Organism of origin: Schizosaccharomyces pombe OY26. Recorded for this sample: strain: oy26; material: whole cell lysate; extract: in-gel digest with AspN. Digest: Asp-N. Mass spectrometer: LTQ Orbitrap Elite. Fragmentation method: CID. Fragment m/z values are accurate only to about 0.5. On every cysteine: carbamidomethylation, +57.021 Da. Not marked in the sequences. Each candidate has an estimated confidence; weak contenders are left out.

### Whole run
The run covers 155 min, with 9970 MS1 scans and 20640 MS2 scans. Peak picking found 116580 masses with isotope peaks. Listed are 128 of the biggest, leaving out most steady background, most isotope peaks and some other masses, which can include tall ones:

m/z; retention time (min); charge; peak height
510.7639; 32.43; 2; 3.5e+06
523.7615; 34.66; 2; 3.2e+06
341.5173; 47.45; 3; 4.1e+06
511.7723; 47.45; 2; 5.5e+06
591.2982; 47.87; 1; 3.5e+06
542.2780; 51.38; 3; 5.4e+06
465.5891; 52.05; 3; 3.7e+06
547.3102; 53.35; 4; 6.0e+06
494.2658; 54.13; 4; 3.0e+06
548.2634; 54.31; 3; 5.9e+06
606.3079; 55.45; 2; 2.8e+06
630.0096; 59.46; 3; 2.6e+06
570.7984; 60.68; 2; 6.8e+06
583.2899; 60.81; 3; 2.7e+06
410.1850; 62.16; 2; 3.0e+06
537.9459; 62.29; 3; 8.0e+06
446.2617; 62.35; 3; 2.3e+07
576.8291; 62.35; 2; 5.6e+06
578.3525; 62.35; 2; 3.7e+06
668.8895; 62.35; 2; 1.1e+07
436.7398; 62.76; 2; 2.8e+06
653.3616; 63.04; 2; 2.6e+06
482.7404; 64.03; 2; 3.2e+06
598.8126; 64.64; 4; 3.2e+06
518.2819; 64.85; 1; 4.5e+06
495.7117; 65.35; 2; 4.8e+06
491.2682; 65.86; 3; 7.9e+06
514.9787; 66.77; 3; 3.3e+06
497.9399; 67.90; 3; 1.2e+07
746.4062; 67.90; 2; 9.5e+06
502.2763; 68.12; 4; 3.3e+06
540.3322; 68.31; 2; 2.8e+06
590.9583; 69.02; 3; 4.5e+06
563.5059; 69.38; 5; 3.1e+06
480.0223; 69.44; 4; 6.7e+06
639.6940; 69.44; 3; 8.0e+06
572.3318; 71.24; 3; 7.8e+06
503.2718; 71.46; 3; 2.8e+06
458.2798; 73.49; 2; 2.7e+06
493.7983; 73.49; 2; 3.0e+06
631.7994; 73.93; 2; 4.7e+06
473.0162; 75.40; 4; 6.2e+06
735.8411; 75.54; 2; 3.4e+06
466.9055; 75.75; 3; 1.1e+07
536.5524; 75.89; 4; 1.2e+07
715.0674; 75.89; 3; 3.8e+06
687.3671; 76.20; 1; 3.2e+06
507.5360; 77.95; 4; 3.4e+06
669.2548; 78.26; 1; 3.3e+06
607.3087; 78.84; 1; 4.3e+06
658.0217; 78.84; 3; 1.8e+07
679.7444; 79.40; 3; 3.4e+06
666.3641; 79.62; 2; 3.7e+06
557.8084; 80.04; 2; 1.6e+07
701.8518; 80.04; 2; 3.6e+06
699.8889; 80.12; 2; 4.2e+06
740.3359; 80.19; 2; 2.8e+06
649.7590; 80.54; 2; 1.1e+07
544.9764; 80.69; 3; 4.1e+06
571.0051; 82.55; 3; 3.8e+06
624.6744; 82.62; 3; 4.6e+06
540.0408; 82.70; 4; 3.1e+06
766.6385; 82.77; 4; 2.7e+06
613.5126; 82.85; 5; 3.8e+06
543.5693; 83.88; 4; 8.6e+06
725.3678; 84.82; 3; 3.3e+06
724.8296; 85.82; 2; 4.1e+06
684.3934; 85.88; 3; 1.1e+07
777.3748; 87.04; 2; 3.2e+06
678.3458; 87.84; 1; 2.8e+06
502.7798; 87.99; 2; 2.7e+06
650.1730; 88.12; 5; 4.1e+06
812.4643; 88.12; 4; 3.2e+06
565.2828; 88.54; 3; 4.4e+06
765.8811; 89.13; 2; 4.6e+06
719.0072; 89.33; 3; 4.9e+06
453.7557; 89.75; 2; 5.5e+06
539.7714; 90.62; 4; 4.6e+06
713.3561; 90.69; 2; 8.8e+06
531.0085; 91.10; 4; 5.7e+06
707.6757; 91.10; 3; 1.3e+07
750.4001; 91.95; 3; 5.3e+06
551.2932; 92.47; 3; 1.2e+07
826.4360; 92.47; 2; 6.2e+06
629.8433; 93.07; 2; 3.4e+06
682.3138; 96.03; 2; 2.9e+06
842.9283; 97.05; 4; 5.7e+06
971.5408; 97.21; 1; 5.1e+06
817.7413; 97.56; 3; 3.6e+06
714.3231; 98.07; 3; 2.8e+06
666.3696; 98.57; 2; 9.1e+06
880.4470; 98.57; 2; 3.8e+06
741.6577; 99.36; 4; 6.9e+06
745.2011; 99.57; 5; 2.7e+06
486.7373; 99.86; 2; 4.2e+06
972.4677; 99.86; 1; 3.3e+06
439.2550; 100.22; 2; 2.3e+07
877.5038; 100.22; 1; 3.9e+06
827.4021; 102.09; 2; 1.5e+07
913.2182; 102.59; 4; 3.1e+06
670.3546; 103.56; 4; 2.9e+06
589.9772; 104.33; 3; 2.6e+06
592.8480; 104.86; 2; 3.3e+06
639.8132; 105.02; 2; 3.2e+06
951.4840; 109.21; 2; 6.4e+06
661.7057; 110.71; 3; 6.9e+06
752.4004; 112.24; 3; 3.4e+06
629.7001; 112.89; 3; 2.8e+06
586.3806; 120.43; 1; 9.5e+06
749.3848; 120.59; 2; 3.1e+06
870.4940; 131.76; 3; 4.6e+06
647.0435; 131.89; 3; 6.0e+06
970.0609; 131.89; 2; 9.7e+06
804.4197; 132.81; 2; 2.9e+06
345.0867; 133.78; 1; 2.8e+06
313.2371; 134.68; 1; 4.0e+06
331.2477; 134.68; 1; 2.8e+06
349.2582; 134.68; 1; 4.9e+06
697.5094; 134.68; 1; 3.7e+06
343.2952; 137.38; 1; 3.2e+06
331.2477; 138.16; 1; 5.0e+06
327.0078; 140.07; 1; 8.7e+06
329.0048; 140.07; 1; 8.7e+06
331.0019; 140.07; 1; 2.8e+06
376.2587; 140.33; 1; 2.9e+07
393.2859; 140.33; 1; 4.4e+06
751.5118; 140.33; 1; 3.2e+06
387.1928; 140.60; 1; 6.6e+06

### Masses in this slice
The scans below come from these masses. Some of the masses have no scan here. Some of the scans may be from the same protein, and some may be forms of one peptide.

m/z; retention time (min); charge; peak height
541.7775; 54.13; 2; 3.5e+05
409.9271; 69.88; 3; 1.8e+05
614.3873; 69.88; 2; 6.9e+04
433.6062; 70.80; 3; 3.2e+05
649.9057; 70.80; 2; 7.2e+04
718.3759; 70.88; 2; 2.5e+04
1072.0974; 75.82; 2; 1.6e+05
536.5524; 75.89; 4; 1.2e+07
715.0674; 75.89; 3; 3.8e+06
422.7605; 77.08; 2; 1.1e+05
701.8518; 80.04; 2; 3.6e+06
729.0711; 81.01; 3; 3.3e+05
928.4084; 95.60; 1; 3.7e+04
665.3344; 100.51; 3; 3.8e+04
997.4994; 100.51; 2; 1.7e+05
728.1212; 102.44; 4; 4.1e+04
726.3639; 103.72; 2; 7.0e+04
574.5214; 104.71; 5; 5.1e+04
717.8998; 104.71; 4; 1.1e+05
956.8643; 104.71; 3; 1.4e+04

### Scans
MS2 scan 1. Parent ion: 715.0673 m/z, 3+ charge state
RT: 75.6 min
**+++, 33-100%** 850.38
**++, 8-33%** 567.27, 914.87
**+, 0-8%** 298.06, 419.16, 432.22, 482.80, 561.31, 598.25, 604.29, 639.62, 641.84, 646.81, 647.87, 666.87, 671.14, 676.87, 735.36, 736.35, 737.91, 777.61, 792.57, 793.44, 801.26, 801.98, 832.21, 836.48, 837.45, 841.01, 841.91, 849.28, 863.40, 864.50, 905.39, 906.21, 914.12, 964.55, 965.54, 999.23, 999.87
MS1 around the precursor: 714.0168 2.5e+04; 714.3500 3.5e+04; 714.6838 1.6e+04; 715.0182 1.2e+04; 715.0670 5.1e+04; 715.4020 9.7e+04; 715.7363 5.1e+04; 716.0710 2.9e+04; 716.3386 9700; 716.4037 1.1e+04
Ranking:
* DSIEPPARPTDKPLRLPLQ | probable, 90%
From: Elongation factor 1-alpha-A (tef101, P0CT53) (or a close relative)
Peak assignments: b3-18 (298.06); y15(3+) (567.27); y18(3+) (676.87); y7 (836.48); y15-18(2+) (841.01); y15(2+) (850.38); y16(2+) (914.87); y8 (964.55)

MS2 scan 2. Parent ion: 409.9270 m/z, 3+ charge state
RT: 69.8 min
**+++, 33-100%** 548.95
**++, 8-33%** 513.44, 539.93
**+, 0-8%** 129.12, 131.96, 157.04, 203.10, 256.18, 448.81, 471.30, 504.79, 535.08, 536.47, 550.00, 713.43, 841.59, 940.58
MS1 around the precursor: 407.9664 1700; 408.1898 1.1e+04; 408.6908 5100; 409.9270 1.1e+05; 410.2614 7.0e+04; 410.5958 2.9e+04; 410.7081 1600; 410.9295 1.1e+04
Ranking:
* GVVKGKTLLEAI | probable, 90%
From: Elongation factor 1-alpha-A (tef101, P0CT53) (or a close relative)
Peak assignments: y1 (131.96); b2 (157.04); y2 (203.10); b3 (256.18); b9(2+) (448.81); b10(2+) (513.44); y10(2+) (536.47); b11-18(2+) (539.93); b11(2+) (548.95)

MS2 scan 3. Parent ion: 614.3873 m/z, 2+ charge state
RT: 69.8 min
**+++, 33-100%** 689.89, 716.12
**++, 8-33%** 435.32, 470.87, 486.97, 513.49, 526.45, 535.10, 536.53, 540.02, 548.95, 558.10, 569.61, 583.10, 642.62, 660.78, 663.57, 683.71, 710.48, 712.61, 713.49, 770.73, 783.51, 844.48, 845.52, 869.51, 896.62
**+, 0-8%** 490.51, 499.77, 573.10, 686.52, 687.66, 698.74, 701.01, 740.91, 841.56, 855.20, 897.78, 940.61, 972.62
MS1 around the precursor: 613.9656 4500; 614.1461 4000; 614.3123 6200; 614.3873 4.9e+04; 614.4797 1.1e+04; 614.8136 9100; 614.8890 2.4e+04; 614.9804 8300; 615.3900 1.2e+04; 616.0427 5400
Same neutral mass as scan 2, at another charge and at about the same time. Recurring here: scan 2's b10(2+), b11(2+) and y10(2+).
Ranking:
* GVVKGKTLLEAI | confident, 99%
From: Elongation factor 1-alpha-A (tef101, P0CT53) (or a close relative)
Peak assignments: y9(2+) (486.97); b10(2+) (513.49); y10(2+) (536.53); b11(2+) (548.95); b8 (783.51); y8 (844.48); y8 isotope (845.52); b9 (896.62); b9 isotope (897.78); y9 (972.62)

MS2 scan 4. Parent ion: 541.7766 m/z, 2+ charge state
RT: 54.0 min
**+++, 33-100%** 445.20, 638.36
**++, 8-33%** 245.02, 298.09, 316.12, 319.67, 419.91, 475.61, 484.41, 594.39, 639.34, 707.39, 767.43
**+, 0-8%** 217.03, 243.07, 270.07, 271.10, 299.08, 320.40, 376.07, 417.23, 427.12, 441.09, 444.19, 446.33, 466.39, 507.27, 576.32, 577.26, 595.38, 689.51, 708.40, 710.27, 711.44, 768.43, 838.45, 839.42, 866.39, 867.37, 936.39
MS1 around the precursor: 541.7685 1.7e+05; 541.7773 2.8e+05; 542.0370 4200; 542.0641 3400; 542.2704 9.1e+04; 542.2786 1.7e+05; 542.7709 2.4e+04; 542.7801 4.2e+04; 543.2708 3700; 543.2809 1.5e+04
Ranking:
* DSIEPPARPT | confident, 99%
From: Elongation factor 1-alpha-A (tef101, P0CT53) (or a close relative)
Peak assignments: y2 (217.03); y5(2+) (271.10); b3-18 (298.09); b3 (316.12); y6(2+) (319.67); a4 (417.23); b4-18 (427.12); y4 (444.19); b4 (445.20); b4 isotope (446.33); y9(2+) (484.41); y6 (638.36); b6 (639.34); b7 (710.27); y7 (767.43); y7 isotope (768.43); a8 (838.45); b8 (866.39); b8 isotope (867.37)

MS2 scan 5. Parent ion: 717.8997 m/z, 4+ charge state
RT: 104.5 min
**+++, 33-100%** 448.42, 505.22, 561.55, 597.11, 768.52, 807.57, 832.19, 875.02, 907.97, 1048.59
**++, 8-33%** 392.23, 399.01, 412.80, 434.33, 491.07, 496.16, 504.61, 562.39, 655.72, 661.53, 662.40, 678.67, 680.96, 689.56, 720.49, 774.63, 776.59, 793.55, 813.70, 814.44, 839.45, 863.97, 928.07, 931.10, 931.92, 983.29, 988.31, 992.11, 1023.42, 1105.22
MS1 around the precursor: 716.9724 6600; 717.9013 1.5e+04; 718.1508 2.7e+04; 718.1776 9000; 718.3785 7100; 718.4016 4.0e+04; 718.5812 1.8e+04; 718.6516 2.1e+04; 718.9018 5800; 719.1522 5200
Ranking:
* DGQTREHALLAYTLGVKQLIVAVNKM | confident, 99%
From: Elongation factor 1-alpha-A (tef101, P0CT53) (or a close relative)
Peak assignments: y3 (392.23); b7(2+) (412.80); b8(2+) (448.42); b10(2+) (561.55); b11(2+) (597.11); y6 (661.53); y6 isotope (662.40); b12(2+) (678.67); y7 (774.63); b14-18(2+) (776.59); y15(2+) (839.45); y17(2+) (931.10); y19(2+) (1023.42)

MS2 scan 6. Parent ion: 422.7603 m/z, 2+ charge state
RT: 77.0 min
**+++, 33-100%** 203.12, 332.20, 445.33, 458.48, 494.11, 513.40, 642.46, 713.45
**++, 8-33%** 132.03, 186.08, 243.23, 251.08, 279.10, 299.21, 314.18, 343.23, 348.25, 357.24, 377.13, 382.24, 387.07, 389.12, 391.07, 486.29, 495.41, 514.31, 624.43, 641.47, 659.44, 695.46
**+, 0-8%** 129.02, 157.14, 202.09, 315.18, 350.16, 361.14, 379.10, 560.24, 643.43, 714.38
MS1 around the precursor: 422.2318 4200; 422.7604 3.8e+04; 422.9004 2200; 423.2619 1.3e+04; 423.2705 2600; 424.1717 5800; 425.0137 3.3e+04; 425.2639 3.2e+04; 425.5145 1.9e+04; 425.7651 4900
Compared with scan 2, the neutral mass is about 383.25 Da lighter. The peaks in common include scan 2's y1 and y2. Shifted by that mass, divided by the ion's charge: that scan's b11(2+) to 357.24 (b7(2+) here).
Ranking:
* GKTLLEAI | confident, 99%
From: Elongation factor 1-alpha-A (tef101, P0CT53) (or a close relative)
Peak assignments: y1 (132.03); b2 (186.08); y2 (203.12); y3-18 (314.18); y3 (332.20); b7(2+) (357.24); b4-18 (382.24); y4 (445.33); b5-18 (495.41); b5 (513.40); b5 isotope (514.31); b6-18 (624.43); b6 (642.46); b6 isotope (643.43); y6 (659.44); b7-18 (695.46); b7 (713.45); b7 isotope (714.38)

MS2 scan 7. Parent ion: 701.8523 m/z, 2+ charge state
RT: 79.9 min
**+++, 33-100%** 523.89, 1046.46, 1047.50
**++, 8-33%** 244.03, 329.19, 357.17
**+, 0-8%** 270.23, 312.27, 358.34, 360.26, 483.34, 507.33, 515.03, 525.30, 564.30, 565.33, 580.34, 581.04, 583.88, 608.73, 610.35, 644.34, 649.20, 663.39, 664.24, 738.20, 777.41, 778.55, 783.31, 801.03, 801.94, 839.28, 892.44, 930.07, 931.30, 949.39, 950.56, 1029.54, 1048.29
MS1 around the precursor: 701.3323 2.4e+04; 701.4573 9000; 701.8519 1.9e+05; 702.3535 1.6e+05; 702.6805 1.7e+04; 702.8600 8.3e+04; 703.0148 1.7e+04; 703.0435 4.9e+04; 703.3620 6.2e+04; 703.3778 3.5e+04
Ranking:
* DAGLPGDNVGFNVK | confident, 99%
From: Elongation factor 1-alpha-A (tef101, P0CT53) (or a close relative)
Peak assignments: b3 (244.03); a4 (329.19); b4 (357.17); b4 isotope (358.34); y10(2+) (523.89); y5 (564.30); y5 isotope (565.33); y11(2+) (580.34); y12(2+) (608.73); y13(2+) (644.34); y6 (663.39); y6 isotope (664.24); y7 (777.41); y7 isotope (778.55); y8 (892.44); y9 (949.39); y9 isotope (950.56); y10 (1046.46); y10 isotope (1047.50)

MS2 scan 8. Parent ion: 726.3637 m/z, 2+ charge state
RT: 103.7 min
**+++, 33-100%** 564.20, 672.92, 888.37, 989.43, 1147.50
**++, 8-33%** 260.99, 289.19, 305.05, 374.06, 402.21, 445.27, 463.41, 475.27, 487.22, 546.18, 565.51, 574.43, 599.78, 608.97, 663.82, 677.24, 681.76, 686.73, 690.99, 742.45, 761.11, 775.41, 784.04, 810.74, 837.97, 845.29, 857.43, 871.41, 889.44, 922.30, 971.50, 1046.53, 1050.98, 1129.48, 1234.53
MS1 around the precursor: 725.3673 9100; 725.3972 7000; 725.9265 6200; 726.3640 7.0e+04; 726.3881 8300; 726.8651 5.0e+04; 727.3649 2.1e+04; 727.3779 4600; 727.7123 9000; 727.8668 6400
Ranking:
* (+26.02)-DFIKNMITGTSQA | probable, 85%
From: Elongation factor 1-alpha-A (tef101, P0CT53) (or a close relative)
Peak assignments: a2 (260.99); b2 (289.19); y3 (305.05); a3 (374.06); b3 (402.21); y6-18 (546.18); y6 (564.20); b10(2+) (574.43); b12-18(2+) (672.92); y7 (677.24); b12(2+) (681.76); b6 (775.41); b7-17 (871.41); b7 (888.37); b7 isotope (889.44); y9 (922.30); b8-18 (971.50); b8 (989.43); b9 (1046.53); b10-18 (1129.48); b10 (1147.50); b11 (1234.53)

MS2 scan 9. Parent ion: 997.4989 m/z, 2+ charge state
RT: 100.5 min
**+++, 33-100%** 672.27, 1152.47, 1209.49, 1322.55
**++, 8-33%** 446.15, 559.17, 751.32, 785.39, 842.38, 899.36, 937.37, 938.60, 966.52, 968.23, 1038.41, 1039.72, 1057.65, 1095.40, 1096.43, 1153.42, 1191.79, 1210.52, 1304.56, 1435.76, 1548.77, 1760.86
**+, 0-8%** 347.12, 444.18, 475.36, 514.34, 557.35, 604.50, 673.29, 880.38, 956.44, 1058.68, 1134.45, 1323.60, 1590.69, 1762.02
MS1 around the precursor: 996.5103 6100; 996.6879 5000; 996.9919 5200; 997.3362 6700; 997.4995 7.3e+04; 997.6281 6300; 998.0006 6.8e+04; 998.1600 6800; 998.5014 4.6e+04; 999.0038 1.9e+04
Ranking:
* DCAVLIIGGGTGEFEAGISK | confident, 99%
From: Elongation factor 1-alpha-A (tef101, P0CT53)
Peak assignments: b4 (446.15); y5 (475.36); b5 (559.17); b6 (672.27); b6 isotope (673.29); y7 (751.32); b7 (785.39); b8 (842.38); y8 (880.38); b9 (899.36); y9 (937.37); b10 (956.44); y10 (1038.41); b11 (1057.65); b11 isotope (1058.68); y11 (1095.40); y12-18 (1134.45); y12 (1152.47); y12 isotope (1153.42); y13 (1209.49); y13 isotope (1210.52); y14-18 (1304.56); y14 (1322.55); y14 isotope (1323.60); y15 (1435.76); y16 (1548.77); b16 (1590.69); b18 (1760.86); b18 isotope (1762.02)

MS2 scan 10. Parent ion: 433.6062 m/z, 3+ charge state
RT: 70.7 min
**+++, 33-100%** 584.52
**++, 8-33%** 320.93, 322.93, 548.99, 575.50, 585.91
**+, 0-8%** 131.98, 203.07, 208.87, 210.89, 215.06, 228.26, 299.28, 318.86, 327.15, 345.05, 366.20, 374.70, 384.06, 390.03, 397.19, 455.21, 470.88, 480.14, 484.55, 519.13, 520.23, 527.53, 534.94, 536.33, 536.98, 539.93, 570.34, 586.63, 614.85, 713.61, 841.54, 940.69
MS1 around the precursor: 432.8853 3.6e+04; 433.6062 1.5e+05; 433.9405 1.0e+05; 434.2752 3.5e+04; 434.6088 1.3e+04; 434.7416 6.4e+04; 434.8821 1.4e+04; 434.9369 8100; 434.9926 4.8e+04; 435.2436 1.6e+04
Relative to scan 3, this peptide measures about 71.04 Da heavier. Recurring here: that scan's y10(2+). Moved by the same mass, divided by the ion's charge: that scan's b10(2+) to 548.99 (b11(2+) here), b11(2+) to 584.52 (b12(2+) here).
Ranking:
* AGVVKGKTLLEAI | confident, 99%
From: Elongation factor 1-alpha-A (tef101, P0CT53) (or a close relative)
Peak assignments: y1 (131.98); y2 (203.07); b7(2+) (320.93); b4 (327.15); b12(3+) (390.03); b10(2+) (484.55); y10(2+) (536.33); b11-18(2+) (539.93); b11(2+) (548.99); b12-18(2+) (575.50); b12(2+) (584.52); y11(2+) (585.91); y12(2+) (614.85)

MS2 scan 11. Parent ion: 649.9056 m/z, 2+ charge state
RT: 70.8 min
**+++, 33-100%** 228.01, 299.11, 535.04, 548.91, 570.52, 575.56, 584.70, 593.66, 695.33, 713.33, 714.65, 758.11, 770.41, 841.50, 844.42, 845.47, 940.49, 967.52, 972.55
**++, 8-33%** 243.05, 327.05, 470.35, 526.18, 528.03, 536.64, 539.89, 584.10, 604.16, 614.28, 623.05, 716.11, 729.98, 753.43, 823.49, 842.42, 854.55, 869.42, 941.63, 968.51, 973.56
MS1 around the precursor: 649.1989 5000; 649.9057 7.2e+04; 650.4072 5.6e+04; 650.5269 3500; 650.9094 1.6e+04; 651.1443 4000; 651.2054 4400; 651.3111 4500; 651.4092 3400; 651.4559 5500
Compared with scan 3, this peptide measures about 71.04 Da heavier. Recurring here: that scan's y8 and y9. Moved by the same mass, divided by the ion's charge: scan 3's b8 to 854.55 (b9 here), b9 to 967.52 (b10 here), b10(2+) to 548.91 (b11(2+) here).
Ranking:
* AGVVKGKTLLEAI | confident, 99%
From: Elongation factor 1-alpha-A (tef101, P0CT53) (or a close relative)
Peak assignments: b3 (228.01); a4 (299.11); b4 (327.05); b11(2+) (548.91); y12(2+) (614.28); y8 (844.42); y8 isotope (845.47); b9 (854.55); b10 (967.52); b10 isotope (968.51); y9 (972.55); y9 isotope (973.56)

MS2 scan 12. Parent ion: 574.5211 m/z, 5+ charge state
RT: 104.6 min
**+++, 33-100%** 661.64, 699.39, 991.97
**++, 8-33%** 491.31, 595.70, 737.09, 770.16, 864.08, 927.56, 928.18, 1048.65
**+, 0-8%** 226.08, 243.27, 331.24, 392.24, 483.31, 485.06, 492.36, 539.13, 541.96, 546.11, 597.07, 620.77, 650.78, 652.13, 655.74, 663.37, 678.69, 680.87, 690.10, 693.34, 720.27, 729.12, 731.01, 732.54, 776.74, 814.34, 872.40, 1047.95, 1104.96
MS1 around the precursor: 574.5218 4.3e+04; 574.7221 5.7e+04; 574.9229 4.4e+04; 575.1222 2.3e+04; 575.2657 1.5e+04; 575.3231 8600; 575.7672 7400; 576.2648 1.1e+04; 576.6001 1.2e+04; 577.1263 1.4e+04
Ranking:
* DGQTREHALLAYTLGVKQLIVAVNKM | confident, 99%
From: Elongation factor 1-alpha-A (tef101, P0CT53) (or a close relative)
Peak assignments: y6(2+) (331.24); y3 (392.24); y4 (491.31); y4 isotope (492.36); b11(2+) (597.07); y6 or b18(3+) (661.64); b19(3+) (699.39); b13(2+) (729.12); b20(3+) (737.09); b21(3+) (770.16); b17(2+) (927.56); b18(2+) (991.97)

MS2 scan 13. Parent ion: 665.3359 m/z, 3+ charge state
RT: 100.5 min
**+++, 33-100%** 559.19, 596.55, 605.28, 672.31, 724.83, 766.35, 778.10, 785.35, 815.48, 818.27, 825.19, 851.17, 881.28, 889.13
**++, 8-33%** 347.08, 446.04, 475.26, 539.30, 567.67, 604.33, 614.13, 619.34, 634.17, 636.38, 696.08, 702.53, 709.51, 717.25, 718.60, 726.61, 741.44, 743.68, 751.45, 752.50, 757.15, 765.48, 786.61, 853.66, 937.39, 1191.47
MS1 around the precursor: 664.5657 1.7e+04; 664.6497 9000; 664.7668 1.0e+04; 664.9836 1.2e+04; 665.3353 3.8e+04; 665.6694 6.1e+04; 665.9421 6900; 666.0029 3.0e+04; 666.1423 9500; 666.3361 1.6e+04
The same neutral mass as scan 9, at another charge and at about the same time. The peaks in common include that scan's b4, b5, b6, b7, y5 and y9.
Ranking:
* DCAVLIIGGGTGEFEAGISK | probable, 90%
From: Elongation factor 1-alpha-A (tef101, P0CT53)
Peak assignments: b3 or y3 (347.08); b4 (446.04); y5 (475.26); y11-18(2+) (539.30); b5 (559.19); y12-18(2+) (567.67); y6 (604.33); y13(2+) (605.28); b6 (672.31); b14(2+) (696.08); y15(2+) (718.60); y7 or b15-18(2+) (751.45); b7 (785.35); b17-18(2+) or y17-18(2+) (815.48); b18(2+) (881.28); y9 (937.39); y13-18 (1191.47)

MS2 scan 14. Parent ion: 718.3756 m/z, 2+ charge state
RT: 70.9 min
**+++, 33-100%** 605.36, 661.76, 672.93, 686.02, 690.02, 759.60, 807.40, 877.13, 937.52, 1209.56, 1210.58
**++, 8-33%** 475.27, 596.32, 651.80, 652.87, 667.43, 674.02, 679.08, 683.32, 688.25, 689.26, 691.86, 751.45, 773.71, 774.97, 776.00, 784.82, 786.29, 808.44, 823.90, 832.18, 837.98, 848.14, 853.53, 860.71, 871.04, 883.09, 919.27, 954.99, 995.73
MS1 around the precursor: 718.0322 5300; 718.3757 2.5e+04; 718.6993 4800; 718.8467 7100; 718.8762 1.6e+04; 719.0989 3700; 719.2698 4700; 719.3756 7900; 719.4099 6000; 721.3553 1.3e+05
Compared with scan 9, this peptide measures about 558.25 Da lighter. Shared peaks include scan 9's y5, y7, y9 and y13.
Ranking:
* IIGGGTGEFEAGISK | probable, 90%
From: Elongation factor 1-alpha-A (tef101, P0CT53) (or a close relative)
Peak assignments: y5 (475.27); y13(2+) (605.36); y14(2+) (661.76); b8-18 (667.43); y7 (751.45); y9 (937.52); y13 (1209.56); y13 isotope (1210.58)

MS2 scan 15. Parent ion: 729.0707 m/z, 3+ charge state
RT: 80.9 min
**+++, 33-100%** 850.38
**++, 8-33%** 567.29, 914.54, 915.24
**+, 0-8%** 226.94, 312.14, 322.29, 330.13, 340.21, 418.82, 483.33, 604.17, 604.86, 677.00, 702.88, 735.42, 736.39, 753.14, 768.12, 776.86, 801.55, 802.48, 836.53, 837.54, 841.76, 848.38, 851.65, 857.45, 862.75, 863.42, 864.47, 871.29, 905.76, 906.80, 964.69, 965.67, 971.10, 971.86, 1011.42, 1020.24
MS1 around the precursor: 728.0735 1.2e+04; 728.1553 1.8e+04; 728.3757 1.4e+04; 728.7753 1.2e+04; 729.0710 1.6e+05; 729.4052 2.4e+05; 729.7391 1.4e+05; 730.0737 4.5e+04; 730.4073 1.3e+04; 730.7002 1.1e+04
Compared with scan 1, this peptide measures about 42.01 Da heavier. Shared peaks include scan 1's y7, y8, y15(2+), y16(2+) and y18(3+).
Ranking:
* (+42.01)-DSIEPPARPTDKPLRLPLQ | likely, 80%
From: Elongation factor 1-alpha-A (tef101, P0CT53) (or a close relative), if the peptide is right
Peak assignments: y18(3+) (677.00); y14(2+) (801.55); y7 (836.53); y7 isotope (837.54); y15(2+) (850.38); y16(2+) (914.54); b16(2+) (915.24); y8 (964.69); y8 isotope (965.67); y17(2+) (971.10)

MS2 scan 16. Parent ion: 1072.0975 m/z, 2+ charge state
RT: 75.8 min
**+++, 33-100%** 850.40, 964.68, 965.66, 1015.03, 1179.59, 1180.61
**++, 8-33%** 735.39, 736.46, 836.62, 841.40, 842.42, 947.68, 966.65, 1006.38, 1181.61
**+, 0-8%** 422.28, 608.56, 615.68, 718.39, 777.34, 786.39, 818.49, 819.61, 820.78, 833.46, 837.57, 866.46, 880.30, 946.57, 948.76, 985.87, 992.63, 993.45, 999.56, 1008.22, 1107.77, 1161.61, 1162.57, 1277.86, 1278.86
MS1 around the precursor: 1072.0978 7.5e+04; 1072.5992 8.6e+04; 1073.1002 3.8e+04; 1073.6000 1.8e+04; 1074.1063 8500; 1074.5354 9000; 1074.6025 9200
The same neutral mass as scan 1, in a different charge state and at about the same time. Recurring here: that scan's y7, y8 and y15(2+).
Ranking:
* DSIEPPARPTDKPLRLPLQ | probable, 90%
From: Elongation factor 1-alpha-A (tef101, P0CT53) (or a close relative)
Peak assignments: y7-18 (818.49); y7-17 (819.61); y7-17 isotope (820.78); y7 (836.62); y7 isotope (837.57); y15(2+) (850.40); b8 (866.46); y8-17 (947.68); y8-17 isotope (948.76); y8 (964.68); y8 isotope (965.66); y18(2+) (1015.03); b11-18 (1161.61); b11-17 (1162.57); b11 (1179.59); y11 (1277.86); y11 isotope (1278.86)

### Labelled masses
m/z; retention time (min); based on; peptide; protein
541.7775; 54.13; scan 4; DSIEPPARPT; tef101 (or a close relative)
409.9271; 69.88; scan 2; GVVKGKTLLEAI; tef101 (or a close relative)
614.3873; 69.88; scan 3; GVVKGKTLLEAI; tef101 (or a close relative)
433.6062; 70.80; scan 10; AGVVKGKTLLEAI; tef101 (or a close relative)
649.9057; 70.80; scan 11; AGVVKGKTLLEAI; tef101 (or a close relative)
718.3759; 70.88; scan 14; IIGGGTGEFEAGISK; tef101 (or a close relative)
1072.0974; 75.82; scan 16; DSIEPPARPTDKPLRLPLQ; tef101 (or a close relative)
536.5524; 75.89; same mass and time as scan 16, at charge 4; DSIEPPARPTDKPLRLPLQ; tef101 (or a close relative)
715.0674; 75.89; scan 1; DSIEPPARPTDKPLRLPLQ; tef101 (or a close relative)
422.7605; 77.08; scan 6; GKTLLEAI; tef101 (or a close relative)
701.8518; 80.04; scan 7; DAGLPGDNVGFNVK; tef101 (or a close relative)
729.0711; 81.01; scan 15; (+42.01)-DSIEPPARPTDKPLRLPLQ (uncertain); tef101 (or a close relative), if the peptide is right
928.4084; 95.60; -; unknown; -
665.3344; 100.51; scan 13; DCAVLIIGGGTGEFEAGISK; tef101
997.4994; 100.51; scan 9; DCAVLIIGGGTGEFEAGISK; tef101
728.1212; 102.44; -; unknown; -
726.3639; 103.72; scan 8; (+26.02)-DFIKNMITGTSQA; tef101 (or a close relative)
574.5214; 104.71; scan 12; DGQTREHALLAYTLGVKQLIVAVNKM; tef101 (or a close relative)
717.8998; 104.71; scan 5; DGQTREHALLAYTLGVKQLIVAVNKM; tef101 (or a close relative)
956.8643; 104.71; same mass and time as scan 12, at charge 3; DGQTREHALLAYTLGVKQLIVAVNKM; tef101 (or a close relative)

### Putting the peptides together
- Scans 1, 2, 3, 4, 5, 6, 7, 8, 9, 10, 11, 12, 13, 14 and 16: 10 peptides of Elongation factor 1-alpha-A (tef101, P0CT53). These scans cover residues 97-155, 218-249 and 298-311 of its 460 residues. 9 of the peptides could also come from a close relative. Scan 15 may belong here too.